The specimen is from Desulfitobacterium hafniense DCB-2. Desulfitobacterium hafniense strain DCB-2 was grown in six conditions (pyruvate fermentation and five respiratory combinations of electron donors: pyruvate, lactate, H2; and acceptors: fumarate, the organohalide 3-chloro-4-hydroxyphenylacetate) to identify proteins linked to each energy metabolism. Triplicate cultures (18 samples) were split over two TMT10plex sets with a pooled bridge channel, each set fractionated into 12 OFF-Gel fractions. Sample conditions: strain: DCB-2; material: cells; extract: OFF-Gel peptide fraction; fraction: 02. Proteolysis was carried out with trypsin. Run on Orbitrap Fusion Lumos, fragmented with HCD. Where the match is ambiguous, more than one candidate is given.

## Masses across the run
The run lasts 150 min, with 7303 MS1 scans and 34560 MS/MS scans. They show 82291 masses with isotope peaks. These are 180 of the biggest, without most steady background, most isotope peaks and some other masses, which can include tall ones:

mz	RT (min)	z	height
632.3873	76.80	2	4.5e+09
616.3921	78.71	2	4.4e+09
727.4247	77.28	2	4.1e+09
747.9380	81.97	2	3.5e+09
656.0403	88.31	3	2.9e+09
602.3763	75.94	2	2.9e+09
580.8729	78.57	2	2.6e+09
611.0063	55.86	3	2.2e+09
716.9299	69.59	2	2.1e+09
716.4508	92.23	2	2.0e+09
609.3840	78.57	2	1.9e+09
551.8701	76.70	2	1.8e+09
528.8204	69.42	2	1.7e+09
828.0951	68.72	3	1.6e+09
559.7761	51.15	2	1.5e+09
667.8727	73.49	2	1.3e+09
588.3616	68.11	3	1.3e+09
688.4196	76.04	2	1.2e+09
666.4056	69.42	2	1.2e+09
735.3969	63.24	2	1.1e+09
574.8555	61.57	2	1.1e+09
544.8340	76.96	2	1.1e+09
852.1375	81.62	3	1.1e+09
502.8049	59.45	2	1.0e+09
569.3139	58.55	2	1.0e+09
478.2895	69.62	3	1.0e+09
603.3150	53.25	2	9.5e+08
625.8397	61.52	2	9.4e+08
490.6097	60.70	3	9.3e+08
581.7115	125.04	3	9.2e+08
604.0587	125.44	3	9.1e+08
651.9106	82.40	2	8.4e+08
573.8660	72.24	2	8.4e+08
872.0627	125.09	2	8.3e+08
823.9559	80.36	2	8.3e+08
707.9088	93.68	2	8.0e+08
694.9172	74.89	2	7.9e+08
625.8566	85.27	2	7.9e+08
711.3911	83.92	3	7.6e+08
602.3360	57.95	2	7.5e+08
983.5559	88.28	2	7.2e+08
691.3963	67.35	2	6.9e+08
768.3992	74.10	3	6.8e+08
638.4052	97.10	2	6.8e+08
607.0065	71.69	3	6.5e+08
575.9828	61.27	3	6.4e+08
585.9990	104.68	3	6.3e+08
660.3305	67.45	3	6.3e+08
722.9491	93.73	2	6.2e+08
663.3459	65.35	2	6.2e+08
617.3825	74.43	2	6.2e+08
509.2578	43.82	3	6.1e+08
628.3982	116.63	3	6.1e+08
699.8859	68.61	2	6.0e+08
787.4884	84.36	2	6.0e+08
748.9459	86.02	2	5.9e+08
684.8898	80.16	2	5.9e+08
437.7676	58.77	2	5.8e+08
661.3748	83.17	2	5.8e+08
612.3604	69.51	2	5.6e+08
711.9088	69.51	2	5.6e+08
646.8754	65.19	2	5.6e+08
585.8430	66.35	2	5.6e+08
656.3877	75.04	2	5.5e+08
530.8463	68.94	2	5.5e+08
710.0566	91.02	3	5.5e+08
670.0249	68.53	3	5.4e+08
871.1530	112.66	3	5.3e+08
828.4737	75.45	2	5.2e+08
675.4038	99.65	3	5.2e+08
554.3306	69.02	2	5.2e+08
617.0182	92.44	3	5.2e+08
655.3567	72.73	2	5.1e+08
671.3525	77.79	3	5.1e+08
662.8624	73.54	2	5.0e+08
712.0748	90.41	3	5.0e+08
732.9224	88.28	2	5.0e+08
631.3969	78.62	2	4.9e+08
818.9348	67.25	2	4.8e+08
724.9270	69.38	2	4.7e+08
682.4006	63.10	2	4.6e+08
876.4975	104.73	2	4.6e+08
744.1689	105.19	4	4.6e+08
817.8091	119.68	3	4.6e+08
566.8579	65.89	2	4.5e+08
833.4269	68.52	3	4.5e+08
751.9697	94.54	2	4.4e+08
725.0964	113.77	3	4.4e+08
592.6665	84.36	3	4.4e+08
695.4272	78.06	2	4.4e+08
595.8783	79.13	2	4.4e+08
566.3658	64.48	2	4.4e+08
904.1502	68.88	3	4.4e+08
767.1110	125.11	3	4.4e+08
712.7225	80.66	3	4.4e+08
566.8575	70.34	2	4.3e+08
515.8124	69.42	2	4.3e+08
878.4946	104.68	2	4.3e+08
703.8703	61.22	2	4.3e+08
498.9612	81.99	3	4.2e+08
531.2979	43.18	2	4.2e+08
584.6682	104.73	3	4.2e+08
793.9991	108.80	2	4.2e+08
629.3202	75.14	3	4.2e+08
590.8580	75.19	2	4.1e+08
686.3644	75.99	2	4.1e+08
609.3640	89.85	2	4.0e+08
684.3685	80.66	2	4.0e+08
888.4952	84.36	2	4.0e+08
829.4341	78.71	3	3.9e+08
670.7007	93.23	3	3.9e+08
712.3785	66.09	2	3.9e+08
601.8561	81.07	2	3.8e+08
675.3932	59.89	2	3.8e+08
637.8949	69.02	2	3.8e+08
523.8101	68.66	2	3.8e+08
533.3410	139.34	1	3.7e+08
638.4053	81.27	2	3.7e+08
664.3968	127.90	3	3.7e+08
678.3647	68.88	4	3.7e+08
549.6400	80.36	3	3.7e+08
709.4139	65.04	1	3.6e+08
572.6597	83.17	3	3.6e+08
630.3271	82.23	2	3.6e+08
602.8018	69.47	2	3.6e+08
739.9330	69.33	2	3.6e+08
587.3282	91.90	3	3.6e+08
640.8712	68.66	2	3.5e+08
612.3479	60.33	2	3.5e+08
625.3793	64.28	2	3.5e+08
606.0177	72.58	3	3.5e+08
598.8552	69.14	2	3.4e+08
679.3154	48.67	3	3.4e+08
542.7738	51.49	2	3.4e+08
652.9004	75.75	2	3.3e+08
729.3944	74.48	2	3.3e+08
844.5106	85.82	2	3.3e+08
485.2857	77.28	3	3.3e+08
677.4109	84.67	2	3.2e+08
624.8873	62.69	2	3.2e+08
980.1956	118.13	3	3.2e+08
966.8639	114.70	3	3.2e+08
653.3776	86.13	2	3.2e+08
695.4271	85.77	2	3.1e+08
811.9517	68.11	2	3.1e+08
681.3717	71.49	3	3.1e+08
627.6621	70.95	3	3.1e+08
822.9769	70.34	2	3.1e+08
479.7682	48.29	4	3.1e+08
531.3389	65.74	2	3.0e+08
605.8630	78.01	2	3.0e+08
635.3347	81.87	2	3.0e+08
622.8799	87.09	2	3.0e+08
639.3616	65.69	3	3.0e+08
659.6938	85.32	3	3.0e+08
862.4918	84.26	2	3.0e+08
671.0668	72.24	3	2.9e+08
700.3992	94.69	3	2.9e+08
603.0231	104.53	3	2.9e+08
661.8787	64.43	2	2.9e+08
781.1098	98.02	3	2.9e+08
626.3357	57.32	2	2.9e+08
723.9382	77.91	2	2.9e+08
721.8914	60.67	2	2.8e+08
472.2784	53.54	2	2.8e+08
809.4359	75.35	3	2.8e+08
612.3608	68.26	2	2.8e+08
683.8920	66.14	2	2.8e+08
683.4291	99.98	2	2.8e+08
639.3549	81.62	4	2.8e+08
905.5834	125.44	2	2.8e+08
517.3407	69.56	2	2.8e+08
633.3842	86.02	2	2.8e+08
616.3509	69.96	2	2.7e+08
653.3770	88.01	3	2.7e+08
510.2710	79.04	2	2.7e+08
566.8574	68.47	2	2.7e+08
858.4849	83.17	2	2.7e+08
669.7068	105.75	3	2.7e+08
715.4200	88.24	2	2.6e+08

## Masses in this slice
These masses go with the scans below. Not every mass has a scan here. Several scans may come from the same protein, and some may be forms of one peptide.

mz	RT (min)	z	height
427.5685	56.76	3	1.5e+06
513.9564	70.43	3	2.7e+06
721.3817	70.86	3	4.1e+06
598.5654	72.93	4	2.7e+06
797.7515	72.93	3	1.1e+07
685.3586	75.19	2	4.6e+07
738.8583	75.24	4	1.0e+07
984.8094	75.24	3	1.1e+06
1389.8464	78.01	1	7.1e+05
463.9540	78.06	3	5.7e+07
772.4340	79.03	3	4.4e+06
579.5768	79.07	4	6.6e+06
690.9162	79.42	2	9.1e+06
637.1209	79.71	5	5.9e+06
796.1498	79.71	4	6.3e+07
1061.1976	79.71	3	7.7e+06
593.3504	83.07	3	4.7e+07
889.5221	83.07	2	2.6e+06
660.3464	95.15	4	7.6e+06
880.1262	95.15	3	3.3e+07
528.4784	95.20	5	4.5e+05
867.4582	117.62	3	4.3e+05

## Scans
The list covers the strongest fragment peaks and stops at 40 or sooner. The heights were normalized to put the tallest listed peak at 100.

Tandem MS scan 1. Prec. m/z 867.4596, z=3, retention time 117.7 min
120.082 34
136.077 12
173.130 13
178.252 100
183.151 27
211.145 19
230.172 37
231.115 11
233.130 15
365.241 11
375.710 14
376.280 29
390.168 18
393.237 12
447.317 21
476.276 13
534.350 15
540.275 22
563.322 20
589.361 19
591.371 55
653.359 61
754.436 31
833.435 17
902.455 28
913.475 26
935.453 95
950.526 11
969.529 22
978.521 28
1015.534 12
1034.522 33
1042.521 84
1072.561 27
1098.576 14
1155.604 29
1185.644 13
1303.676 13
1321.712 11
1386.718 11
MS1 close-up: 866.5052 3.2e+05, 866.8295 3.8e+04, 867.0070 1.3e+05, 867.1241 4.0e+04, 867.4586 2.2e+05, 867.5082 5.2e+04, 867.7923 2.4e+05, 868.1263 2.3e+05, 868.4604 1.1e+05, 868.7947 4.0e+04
Best hit: [TMT6plex]-YM[Oxidation]LPYELFTVETNYGSAK[TMT6plex] [99%]
From: Pyridinium-3,5-bisthiocarboxylic acid mononucleotide nickel insertion protein (larC, B8G2K7)
Labelled peaks:
376.280	y1 +K[TMT6plex]
447.317	y2 +A
534.350	y3 +S
591.371	y4 +G
754.436	y5 +Y
969.529	y7 +TN
1098.576	y8 +E
393.237	b1 +[TMT6plex]-Y
540.275	b2 +M[Oxidation]
653.359	b3 +L
913.475	b5 +PY
1042.521	b6 +E
1155.604	b7 +L
476.276	b2-CH4SO
589.361	b3-CH4SO
978.521	b6-CH4SO
365.241	a1
183.151	int LP-CO
211.145	int LP
390.168	int PYE
120.082	F immonium
136.077	Y immonium
230.172	intact tag

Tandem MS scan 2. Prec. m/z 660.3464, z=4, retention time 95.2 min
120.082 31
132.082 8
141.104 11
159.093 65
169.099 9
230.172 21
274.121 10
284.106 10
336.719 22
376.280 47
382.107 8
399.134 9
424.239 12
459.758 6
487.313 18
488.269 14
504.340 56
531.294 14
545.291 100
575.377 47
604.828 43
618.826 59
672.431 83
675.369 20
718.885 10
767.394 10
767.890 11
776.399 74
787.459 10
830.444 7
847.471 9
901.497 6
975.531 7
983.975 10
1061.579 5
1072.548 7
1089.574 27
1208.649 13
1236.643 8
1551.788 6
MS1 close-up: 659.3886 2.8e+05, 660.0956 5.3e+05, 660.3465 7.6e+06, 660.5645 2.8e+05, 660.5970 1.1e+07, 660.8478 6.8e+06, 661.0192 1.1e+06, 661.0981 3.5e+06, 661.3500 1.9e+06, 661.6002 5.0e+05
Best hit: [TMT6plex]-RGQFEAGNFLSDWNDPAQK[TMT6plex] [99%]
From: Hydrogenase (NiFe) small subunit HydA (Dhaf_2743, B8FWF7)
Labelled peaks:
376.280	y1 +K[TMT6plex]
504.340	y2 +Q
575.377	y3 +A
672.431	y4 +P
336.719	y4++
787.459	y5 +D
901.497	y6 +N
847.471	b5
424.239	b5++
459.758	b6++ +A
975.531	b7 +G
488.269	b7++
1089.574	b8 +N
545.291	b8++
1236.643	b9 +F
618.826	b9++
675.369	b10++ +L
718.885	b11++ +S
1551.788	b12 +D
776.399	b12++
983.975	b15++ +WND
487.313	y2-NH3
830.444	b5-NH3
1072.548	b8-NH3
767.394	b12-H2O++
767.890	b12-NH3++
1061.579	a8
1208.649	a9
141.104	int PA-CO
169.099	int PA
120.082	F immonium
159.093	W immonium
230.172	intact tag

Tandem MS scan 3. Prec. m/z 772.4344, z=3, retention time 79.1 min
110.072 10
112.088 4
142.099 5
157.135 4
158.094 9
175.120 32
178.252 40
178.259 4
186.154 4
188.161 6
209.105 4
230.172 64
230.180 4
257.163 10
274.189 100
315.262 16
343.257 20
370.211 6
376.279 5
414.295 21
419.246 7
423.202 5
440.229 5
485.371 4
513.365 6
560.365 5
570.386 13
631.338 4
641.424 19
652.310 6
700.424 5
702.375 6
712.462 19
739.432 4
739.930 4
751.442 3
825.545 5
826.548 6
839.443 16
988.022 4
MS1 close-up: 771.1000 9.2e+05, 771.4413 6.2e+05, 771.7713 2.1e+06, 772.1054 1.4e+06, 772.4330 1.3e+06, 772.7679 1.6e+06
Best hit: [TMT6plex]-IAVGAAIPEGRPDHAEIDVR [99%]
From: Cell shape-determining protein MreB (mreB, B8FZ06)
Labelled peaks:
175.120	y1 +R
274.189	y2 +V
839.443	y7
343.257	b1 +[TMT6plex]-I
414.295	b2 +A
513.365	b3 +V
570.386	b4 +G
641.424	b5 +A
712.462	b6 +A
825.545	b7 +I
158.094	y1-NH3
257.163	y2-NH3
315.262	a1
485.371	a3
209.105	int HA
440.229	int PEGR
652.310	int PEGRPD
110.072	H immonium
112.088	R-NH3 immonium
230.172	intact tag

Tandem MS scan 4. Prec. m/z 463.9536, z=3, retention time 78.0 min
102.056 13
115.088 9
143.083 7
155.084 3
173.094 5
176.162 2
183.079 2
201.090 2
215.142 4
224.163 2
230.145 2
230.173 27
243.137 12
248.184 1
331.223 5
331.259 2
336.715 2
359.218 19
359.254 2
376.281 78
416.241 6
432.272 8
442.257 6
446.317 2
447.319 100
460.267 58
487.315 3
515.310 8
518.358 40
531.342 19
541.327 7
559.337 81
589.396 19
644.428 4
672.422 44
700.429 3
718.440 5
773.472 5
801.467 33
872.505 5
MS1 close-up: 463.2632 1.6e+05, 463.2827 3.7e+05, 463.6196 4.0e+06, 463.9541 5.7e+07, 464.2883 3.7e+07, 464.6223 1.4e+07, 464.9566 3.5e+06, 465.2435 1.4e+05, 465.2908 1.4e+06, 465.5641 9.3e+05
Best hit: [TMT6plex]-ETVLEAAAK[TMT6plex] [99%]
From: Hydrogenase (NiFe) small subunit HydA (Dhaf_2743, B8FWF7)
Labelled peaks:
376.281	y1 +K[TMT6plex]
447.319	y2 +A
224.163	y2++
518.358	y3 +A
589.396	y4 +A
718.440	y5 +E
359.218	b1 +[TMT6plex]-E
460.267	b2 +T
559.337	b3 +V
672.422	b4 +L
801.467	b5 +E
872.505	b6 +A
359.254	y1-NH3
700.429	y5-H2O
442.257	b2-H2O
541.327	b3-H2O
331.223	a1
432.272	a2
531.342	a3
644.428	a4
773.472	a5
115.088	int AA-CO
143.083	int AA
173.094	int EA-CO
183.079	int EA-H2O
201.090	int EA
215.142	int LE-CO
243.137	int LE
102.056	E immonium
230.173	intact tag

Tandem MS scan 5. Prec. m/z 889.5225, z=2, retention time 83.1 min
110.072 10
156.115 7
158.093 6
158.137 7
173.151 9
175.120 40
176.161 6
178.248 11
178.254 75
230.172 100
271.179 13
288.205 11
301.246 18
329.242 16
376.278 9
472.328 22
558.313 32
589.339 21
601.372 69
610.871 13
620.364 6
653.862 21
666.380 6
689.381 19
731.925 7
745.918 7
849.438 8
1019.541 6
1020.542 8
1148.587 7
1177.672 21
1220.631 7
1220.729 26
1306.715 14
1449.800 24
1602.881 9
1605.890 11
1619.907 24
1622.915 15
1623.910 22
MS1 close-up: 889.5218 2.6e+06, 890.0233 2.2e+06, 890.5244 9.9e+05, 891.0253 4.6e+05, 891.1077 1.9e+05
Best hit: [TMT6plex]-VGGDK[TMT6plex]FDEAIIR [99%]
From: Cell shape-determining protein MreB (mreB, B8FZ06)
Labelled peaks:
175.120	y1 +R
288.205	y2 +I
472.328	y4 +AI
601.372	y5 +E
1220.729	y8 +K[TMT6plex]FD
610.871	y8++
1449.800	y11 +GGD
329.242	b1 +[TMT6plex]-V
558.313	b4 +GGD
1177.672	b7 +K[TMT6plex]FD
589.339	b7++
1306.715	b8 +E
653.862	b8++
689.381	b9++ +A
745.918	b10++ +I
158.093	y1-NH3
271.179	y2-NH3
301.246	a1
620.364	int DK[TMT6plex]F
230.172	intact tag

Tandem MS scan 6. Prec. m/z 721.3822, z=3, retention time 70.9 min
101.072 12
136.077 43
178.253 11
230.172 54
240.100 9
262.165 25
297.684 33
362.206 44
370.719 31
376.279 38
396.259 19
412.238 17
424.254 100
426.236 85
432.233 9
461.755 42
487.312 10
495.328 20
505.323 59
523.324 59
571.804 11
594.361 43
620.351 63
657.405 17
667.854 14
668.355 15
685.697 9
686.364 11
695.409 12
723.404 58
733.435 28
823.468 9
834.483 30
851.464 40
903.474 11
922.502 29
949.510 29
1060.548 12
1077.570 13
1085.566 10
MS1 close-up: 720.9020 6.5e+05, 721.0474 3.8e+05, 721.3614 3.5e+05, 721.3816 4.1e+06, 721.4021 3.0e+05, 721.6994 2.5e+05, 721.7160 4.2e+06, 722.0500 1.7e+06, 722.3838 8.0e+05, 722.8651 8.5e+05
Best hit: [TMT6plex]-GHVAEQAYQDTLDEK[TMT6plex] [99%]
From: Hydrogenase (NiFe) small subunit HydA (Dhaf_2743, B8FWF7)
Labelled peaks:
376.279	y1 +K[TMT6plex]
505.323	y2 +E
620.351	y3 +D
733.435	y4 +L
834.483	y5 +T
949.510	y6 +D
1077.570	y7 +Q
424.254	b2 +[TMT6plex]-GH
523.324	b3 +V
262.165	b3++
594.361	b4 +A
297.684	b4++
723.404	b5 +E
362.206	b5++
851.464	b6 +Q
426.236	b6++
922.502	b7 +A
461.755	b7++
1085.566	b8 +Y
487.312	y2-H2O
1060.548	y7-NH3
396.259	a2
495.328	a3
695.409	a5
823.468	a6
101.072	Q immonium
136.077	Y immonium
230.172	intact tag

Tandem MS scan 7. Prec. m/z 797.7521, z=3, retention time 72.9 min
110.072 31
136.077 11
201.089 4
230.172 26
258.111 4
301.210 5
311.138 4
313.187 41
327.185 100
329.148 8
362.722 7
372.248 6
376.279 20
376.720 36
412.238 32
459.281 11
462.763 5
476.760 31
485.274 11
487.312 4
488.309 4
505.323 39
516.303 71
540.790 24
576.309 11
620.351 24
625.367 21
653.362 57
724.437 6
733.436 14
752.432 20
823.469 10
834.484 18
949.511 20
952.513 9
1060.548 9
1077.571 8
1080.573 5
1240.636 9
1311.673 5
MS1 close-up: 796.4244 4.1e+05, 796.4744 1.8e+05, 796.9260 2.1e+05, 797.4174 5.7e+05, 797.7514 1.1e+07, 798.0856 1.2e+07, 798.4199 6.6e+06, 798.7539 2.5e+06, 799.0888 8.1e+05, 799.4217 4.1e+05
Compared with scan 6, the neutral mass is about 229.11 Da heavier. Shared peaks include scan 6's y1, y2, y3, y4, y5, y6 and y7. Shifted by that mass, divided by the ion's charge: that scan's b2 to 653.362 (b5 here), b3 to 752.432 (b6 here), b3++ to 376.720 (b6++ here), b4 to 823.469 (b7 here), b4++ to 412.238 (b7++ here).
Best hit: [TMT6plex]-AASGHVAEQAYQDTLDEK[TMT6plex] [99%]
From: Hydrogenase (NiFe) small subunit HydA (Dhaf_2743, B8FWF7)
Labelled peaks:
376.279	y1 +K[TMT6plex]
505.323	y2 +E
620.351	y3 +D
733.436	y4 +L
834.484	y5 +T
949.511	y6 +D
1077.571	y7 +Q
1240.636	y8 +Y
1311.673	y9 +A
301.210	b1 +[TMT6plex]-A
372.248	b2 +A
459.281	b3 +S
516.303	b4 +G
653.362	b5 +H
327.185	b5++
752.432	b6 +V
376.720	b6++
823.469	b7 +A
412.238	b7++
952.513	b8 +E
476.760	b8++
1080.573	b9 +Q
540.790	b9++
576.309	b10++ +A
487.312	y2-H2O
1060.548	y7-NH3
488.309	a4
625.367	a5
724.437	a6
201.089	int AE
258.111	int EQ
311.138	int AEQ-H2O
329.148	int AEQ
110.072	H immonium
136.077	Y immonium
230.172	intact tag

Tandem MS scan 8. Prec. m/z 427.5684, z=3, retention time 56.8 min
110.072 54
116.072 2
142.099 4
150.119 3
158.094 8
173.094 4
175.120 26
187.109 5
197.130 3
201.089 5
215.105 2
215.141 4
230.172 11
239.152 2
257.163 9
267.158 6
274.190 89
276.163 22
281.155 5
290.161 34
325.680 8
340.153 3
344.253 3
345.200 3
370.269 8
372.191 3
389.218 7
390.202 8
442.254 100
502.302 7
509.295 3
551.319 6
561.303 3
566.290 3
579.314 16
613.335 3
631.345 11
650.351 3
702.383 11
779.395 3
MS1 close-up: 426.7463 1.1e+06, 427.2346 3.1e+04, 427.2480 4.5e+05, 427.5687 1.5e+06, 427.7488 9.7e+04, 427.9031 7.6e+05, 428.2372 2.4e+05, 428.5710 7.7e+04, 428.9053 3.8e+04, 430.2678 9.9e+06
Best hit: [TMT6plex]-PDHAEIDVR [99%]
From: Cell shape-determining protein MreB (mreB, B8FZ06)
Labelled peaks:
175.120	y1 +R
274.190	y2 +V
389.218	y3 +D
502.302	y4 +I
631.345	y5 +E
702.383	y6 +A
442.254	b2 +[TMT6plex]-PD
579.314	b3 +H
290.161	b3++
650.351	b4 +A
325.680	b4++
779.395	b5 +E
390.202	b5++
158.094	y1-NH3
257.163	y2-NH3
372.191	y3-NH3
613.335	y5-H2O
561.303	b3-H2O
281.155	b3-H2O++
551.319	a3
173.094	int AE-CO
187.109	int DV-CO
201.089	int AE
215.105	int DV
110.072	H immonium
230.172	intact tag

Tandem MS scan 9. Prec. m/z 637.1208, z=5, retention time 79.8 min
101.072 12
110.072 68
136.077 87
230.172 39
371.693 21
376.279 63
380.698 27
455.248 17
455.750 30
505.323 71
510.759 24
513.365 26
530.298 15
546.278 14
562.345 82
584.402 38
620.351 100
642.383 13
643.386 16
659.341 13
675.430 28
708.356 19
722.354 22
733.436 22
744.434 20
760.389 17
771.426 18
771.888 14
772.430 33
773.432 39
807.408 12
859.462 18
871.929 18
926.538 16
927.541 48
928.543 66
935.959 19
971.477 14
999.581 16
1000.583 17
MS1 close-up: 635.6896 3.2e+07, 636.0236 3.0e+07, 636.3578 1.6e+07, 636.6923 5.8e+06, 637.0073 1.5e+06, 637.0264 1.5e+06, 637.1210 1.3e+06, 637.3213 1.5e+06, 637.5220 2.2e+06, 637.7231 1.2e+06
Relative to scan 7, the neutral mass is about 790.33 Da heavier. Shared peaks include scan 7's y1, y2, y3 and y4. Moved by the same mass, divided by the ion's charge: scan 7's b5++ to 722.354 (b11++ here), b6++ to 771.888 (b12++ here), b7++ to 807.408 (b13++ here), b8++ to 871.929 (b14++ here), b9++ to 935.959 (b15++ here).
Best hit: [TMT6plex]-YHETIM[Oxidation]AASGHVAEQAYQDTLDEK[TMT6plex] [99%]
From: Hydrogenase (NiFe) small subunit HydA (Dhaf_2743, B8FWF7)
Labelled peaks:
376.279	y1 +K[TMT6plex]
505.323	y2 +E
620.351	y3 +D
733.436	y4 +L
530.298	b2 +[TMT6plex]-YH
659.341	b3 +E
760.389	b4 +T
380.698	b4++
510.759	b6++ +IM[Oxidation]
546.278	b7++ +A
722.354	b11++
771.888	b12++ +V
807.408	b13++ +A
871.929	b14++ +E
935.959	b15++ +Q
971.477	b16++ +A
371.693	b4-H2O++
101.072	Q immonium
110.072	H immonium
136.077	Y immonium
230.172	intact tag

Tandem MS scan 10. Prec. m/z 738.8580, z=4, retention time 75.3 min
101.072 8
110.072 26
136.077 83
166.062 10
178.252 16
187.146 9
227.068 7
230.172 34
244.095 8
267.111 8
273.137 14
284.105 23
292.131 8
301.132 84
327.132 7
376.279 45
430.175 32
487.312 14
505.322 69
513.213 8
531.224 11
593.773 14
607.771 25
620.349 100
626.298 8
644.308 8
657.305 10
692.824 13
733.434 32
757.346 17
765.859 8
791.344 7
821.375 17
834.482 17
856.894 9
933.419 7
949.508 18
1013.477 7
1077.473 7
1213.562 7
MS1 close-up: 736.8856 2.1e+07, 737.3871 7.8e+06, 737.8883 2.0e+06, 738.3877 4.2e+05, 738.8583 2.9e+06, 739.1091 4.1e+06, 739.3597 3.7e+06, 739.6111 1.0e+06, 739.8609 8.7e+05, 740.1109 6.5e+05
Relative to scan 9, this peptide measures about 229.16 Da lighter. Recurring here: that scan's y1, y2, y3 and y4. Shifted by that mass, divided by the ion's charge: that scan's b2 to 301.132, b3 to 430.175, b4 to 531.224, b11++ to 607.771, b12++ to 657.305.
Best hit: YHETIM[Oxidation]AASGHVAEQAYQDTLDEK[TMT6plex] [99%]
From: Hydrogenase (NiFe) small subunit HydA (Dhaf_2743, B8FWF7)
Labelled peaks:
376.279	y1 +K[TMT6plex]
505.322	y2 +E
620.349	y3 +D
733.434	y4 +L
834.482	y5 +T
949.508	y6 +D
301.132	b2 +YH
430.175	b3 +E
531.224	b4 +T
644.308	b5 +I
791.344	b6 +M[Oxidation]
933.419	b8 +AA
1077.473	b10 +SG
607.771	b11++ +H
657.305	b12++ +V
692.824	b13++ +A
757.346	b14++ +E
821.375	b15++ +Q
856.894	b16++ +A
487.312	y2-H2O
513.213	b4-H2O
626.298	b5-H2O
1013.477	b10-CH4SO
273.137	a2
244.095	int QD
267.111	int HE
292.131	int YQ
101.072	Q immonium
110.072	H immonium
136.077	Y immonium
230.172	intact tag

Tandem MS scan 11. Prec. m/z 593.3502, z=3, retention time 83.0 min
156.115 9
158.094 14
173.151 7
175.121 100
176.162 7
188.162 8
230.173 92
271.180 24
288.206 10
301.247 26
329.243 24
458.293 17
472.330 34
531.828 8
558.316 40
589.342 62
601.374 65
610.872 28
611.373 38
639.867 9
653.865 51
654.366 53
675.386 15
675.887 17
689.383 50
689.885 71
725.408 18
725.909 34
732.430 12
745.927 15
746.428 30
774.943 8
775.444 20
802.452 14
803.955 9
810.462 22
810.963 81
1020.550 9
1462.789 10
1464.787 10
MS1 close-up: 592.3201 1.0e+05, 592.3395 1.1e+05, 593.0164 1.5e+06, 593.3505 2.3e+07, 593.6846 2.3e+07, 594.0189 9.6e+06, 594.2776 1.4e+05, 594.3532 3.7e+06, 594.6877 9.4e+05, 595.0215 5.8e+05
The same neutral mass as scan 5, in a different charge state and at about the same time. Shared peaks include scan 5's b8++, b9++, b10++, y1, y2, y4, y5 and y8++.
Best hit: [TMT6plex]-VGGDK[TMT6plex]FDEAIIR [99%]
From: Cell shape-determining protein MreB (mreB, B8FZ06)
Labelled peaks:
175.121	y1 +R
288.206	y2 +I
472.330	y4 +AI
601.374	y5 +E
610.872	y8++ +K[TMT6plex]FD
725.408	y11++ +GGD
329.243	b1 +[TMT6plex]-V
558.316	b4 +GGD
458.293	b5++ +K[TMT6plex]
531.828	b6++ +F
589.342	b7++ +D
653.865	b8++ +E
689.383	b9++ +A
745.927	b10++ +I
158.094	y1-NH3
271.180	y2-NH3
301.247	a1
230.173	intact tag
611.373	y8++ M+1
654.366	b8++ M+1
689.885	b9++ M+1

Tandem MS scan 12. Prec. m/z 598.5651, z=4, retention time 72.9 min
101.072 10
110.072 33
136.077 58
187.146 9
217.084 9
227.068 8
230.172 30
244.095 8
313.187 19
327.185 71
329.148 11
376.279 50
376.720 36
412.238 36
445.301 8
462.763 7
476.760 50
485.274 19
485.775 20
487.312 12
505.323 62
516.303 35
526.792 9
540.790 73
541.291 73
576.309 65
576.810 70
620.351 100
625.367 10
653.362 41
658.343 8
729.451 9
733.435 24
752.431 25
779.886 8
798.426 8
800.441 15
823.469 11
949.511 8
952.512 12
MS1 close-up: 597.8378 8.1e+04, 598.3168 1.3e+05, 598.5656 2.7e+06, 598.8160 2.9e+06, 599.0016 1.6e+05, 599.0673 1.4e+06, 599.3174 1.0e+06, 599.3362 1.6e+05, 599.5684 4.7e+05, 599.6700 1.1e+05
The same neutral mass as scan 7, at another charge and at about the same time. Recurring here: that scan's b8++, b9++, b10++, y1, y2, y3, y4 and y6.
Best hit: [TMT6plex]-AASGHVAEQAYQDTLDEK[TMT6plex] [99%]
From: Hydrogenase (NiFe) small subunit HydA (Dhaf_2743, B8FWF7)
Labelled peaks:
376.279	y1 +K[TMT6plex]
505.323	y2 +E
620.351	y3 +D
733.435	y4 +L
949.511	y6 +DT
516.303	b4
653.362	b5 +H
327.185	b5++
752.431	b6 +V
376.720	b6++
823.469	b7 +A
412.238	b7++
952.512	b8 +E
476.760	b8++
540.790	b9++ +Q
576.309	b10++ +A
487.312	y2-H2O
625.367	a5
217.084	int DT
244.095	int QD
329.148	int AEQ
101.072	Q immonium
110.072	H immonium
136.077	Y immonium
230.172	intact tag
541.291	b9++ M+1
576.810	b10++ M+1

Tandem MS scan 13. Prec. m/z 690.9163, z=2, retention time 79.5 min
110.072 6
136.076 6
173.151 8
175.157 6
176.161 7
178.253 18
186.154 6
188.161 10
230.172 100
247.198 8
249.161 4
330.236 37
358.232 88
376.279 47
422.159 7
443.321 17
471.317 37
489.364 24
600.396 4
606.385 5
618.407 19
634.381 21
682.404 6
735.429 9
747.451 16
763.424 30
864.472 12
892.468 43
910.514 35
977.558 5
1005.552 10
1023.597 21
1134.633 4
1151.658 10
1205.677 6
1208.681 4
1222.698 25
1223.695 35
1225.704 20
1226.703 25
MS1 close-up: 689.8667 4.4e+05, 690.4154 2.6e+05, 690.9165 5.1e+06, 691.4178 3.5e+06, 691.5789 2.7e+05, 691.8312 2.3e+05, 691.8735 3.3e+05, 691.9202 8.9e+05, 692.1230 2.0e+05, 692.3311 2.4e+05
Best hit: [TMT6plex]-QIYEEIK[TMT6plex] [99%]
From: Pyridinium-3,5-bisthiocarboxylic acid mononucleotide nickel insertion protein (larC, B8G2K7)
Labelled peaks:
376.279	y1 +K[TMT6plex]
489.364	y2 +I
618.407	y3 +E
747.451	y4 +E
910.514	y5 +Y
1023.597	y6 +I
358.232	b1 +[TMT6plex]-Q
471.317	b2 +I
634.381	b3 +Y
763.424	b4 +E
892.468	b5 +E
1005.552	b6 +I
600.396	y3-H2O
330.236	a1
443.321	a2
606.385	a3
735.429	a4
864.472	a5
977.558	a6
682.404	prec-NH3++
422.159	int YEE
136.076	Y immonium
230.172	intact tag

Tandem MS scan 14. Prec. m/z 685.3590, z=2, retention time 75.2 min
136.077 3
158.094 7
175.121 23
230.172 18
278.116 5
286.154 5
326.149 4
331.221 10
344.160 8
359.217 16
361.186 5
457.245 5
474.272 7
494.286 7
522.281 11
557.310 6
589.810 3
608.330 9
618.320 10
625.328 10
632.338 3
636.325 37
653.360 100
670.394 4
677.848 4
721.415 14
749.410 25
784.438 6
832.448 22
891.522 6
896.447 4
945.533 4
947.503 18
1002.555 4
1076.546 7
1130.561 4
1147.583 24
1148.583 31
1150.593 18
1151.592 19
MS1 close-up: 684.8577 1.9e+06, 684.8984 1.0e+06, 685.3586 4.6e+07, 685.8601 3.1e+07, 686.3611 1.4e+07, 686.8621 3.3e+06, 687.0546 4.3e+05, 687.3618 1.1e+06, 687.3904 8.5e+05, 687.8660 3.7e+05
Best hit: [TMT6plex]-EYNLM[Oxidation]IGER [99%]
From: Cell shape-determining protein MreB (mreB, B8FZ06)
Labelled peaks:
175.121	y1 +R
361.186	y3 +GE
474.272	y4 +I
359.217	b1 +[TMT6plex]-E
522.281	b2 +Y
636.325	b3 +N
749.410	b4 +L
896.447	b5 +M[Oxidation]
158.094	y1-NH3
286.154	y2-H2O
344.160	y3-NH3
457.245	y4-NH3
557.310	y5-CH4SO
670.394	y6-CH4SO
784.438	y7-CH4SO
947.503	y8-CH4SO
618.320	b3-H2O
832.448	b5-CH4SO
945.533	b6-CH4SO
1002.555	b7-CH4SO
331.221	a1
494.286	a2
608.330	a3
721.415	a4
653.360	prec-CH4SO++
136.077	Y immonium
230.172	intact tag

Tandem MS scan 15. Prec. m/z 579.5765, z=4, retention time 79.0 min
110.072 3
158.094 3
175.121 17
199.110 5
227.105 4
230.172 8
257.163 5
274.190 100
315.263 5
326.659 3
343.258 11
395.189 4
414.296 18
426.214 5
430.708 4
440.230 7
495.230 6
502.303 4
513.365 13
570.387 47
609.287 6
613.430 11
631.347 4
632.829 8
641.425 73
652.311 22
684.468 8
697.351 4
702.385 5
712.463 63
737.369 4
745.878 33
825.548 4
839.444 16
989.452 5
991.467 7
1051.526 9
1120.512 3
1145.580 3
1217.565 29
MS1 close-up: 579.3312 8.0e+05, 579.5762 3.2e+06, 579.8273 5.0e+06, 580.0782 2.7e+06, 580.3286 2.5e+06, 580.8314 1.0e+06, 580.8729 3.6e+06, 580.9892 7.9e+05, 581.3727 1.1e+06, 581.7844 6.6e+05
The same neutral mass as scan 3, at another charge and at about the same time. The peaks in common include scan 3's b3, b4, b5, b6, b7, y1, y2 and y7.
Best hit: [TMT6plex]-IAVGAAIPEGRPDHAEIDVR [99%]
From: Cell shape-determining protein MreB (mreB, B8FZ06)
Labelled peaks:
175.121	y1 +R
274.190	y2 +V
502.303	y4 +ID
631.347	y5 +E
702.385	y6 +A
839.444	y7 +H
1051.526	y9 +PD
632.829	y11++ +GR
697.351	y12++ +E
745.878	y13++ +P
343.258	b1 +[TMT6plex]-I
414.296	b2 +A
513.365	b3 +V
570.387	b4 +G
641.425	b5 +A
712.463	b6 +A
825.548	b7 +I
158.094	y1-NH3
257.163	y2-NH3
737.369	y13-NH3++
315.263	a1
613.430	a5
684.468	a6
199.110	int PE-CO
227.105	int PE
426.214	int GRPD
440.230	int PEGR
652.311	int PEGRPD
110.072	H immonium
230.172	intact tag

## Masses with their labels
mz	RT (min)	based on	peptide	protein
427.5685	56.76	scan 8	[TMT6plex]-PDHAEIDVR	mreB
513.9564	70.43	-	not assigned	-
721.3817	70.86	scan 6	[TMT6plex]-GHVAEQAYQDTLDEK[TMT6plex]	Hydrogenase (NiFe) small subunit HydA (B8FWF7)
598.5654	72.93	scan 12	[TMT6plex]-AASGHVAEQAYQDTLDEK[TMT6plex]	Hydrogenase (NiFe) small subunit HydA (B8FWF7)
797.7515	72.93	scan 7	[TMT6plex]-AASGHVAEQAYQDTLDEK[TMT6plex]	Hydrogenase (NiFe) small subunit HydA (B8FWF7)
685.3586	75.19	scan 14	[TMT6plex]-EYNLM[Oxidation]IGER	mreB
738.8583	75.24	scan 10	YHETIM[Oxidation]AASGHVAEQAYQDTLDEK[TMT6plex]	Hydrogenase (NiFe) small subunit HydA (B8FWF7)
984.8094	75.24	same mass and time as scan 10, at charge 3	YHETIM[Oxidation]AASGHVAEQAYQDTLDEK[TMT6plex]	Hydrogenase (NiFe) small subunit HydA (B8FWF7)
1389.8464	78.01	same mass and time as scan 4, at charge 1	[TMT6plex]-ETVLEAAAK[TMT6plex]	Hydrogenase (NiFe) small subunit HydA (B8FWF7)
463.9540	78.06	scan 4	[TMT6plex]-ETVLEAAAK[TMT6plex]	Hydrogenase (NiFe) small subunit HydA (B8FWF7)
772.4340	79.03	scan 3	[TMT6plex]-IAVGAAIPEGRPDHAEIDVR	mreB
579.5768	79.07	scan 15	[TMT6plex]-IAVGAAIPEGRPDHAEIDVR	mreB
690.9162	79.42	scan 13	[TMT6plex]-QIYEEIK[TMT6plex]	larC
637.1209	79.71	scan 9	[TMT6plex]-YHETIM[Oxidation]AASGHVAEQAYQDTLDEK[TMT6plex]	Hydrogenase (NiFe) small subunit HydA (B8FWF7)
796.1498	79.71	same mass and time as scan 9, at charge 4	[TMT6plex]-YHETIM[Oxidation]AASGHVAEQAYQDTLDEK[TMT6plex]	Hydrogenase (NiFe) small subunit HydA (B8FWF7)
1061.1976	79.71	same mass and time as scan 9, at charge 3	[TMT6plex]-YHETIM[Oxidation]AASGHVAEQAYQDTLDEK[TMT6plex]	Hydrogenase (NiFe) small subunit HydA (B8FWF7)
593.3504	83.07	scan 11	[TMT6plex]-VGGDK[TMT6plex]FDEAIIR	mreB
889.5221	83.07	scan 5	[TMT6plex]-VGGDK[TMT6plex]FDEAIIR	mreB
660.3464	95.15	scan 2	[TMT6plex]-RGQFEAGNFLSDWNDPAQK[TMT6plex]	Hydrogenase (NiFe) small subunit HydA (B8FWF7)
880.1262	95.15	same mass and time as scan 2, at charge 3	[TMT6plex]-RGQFEAGNFLSDWNDPAQK[TMT6plex]	Hydrogenase (NiFe) small subunit HydA (B8FWF7)
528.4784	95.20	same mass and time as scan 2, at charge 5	[TMT6plex]-RGQFEAGNFLSDWNDPAQK[TMT6plex]	Hydrogenase (NiFe) small subunit HydA (B8FWF7)
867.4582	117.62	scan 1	[TMT6plex]-YM[Oxidation]LPYELFTVETNYGSAK[TMT6plex]	larC

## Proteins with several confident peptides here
- Scans 1 and 13: 2 peptides of Pyridinium-3,5-bisthiocarboxylic acid mononucleotide nickel insertion protein (larC, B8G2K7). These scans cover residues 331-348 and 381-387 of its 402 residues.
- Scans 2, 4, 6, 7, 9, 10 and 12: 5 peptides of Hydrogenase (NiFe) small subunit HydA (Dhaf_2743, B8FWF7). These scans cover residues 86-109, 137-145 and 236-254 of its 362 residues.
- Scans 3, 5, 8, 11, 14 and 15: 4 peptides of Cell shape-determining protein MreB (mreB, B8FZ06). These scans cover residues 178-189, 194-202 and 209-228 of its 328 residues.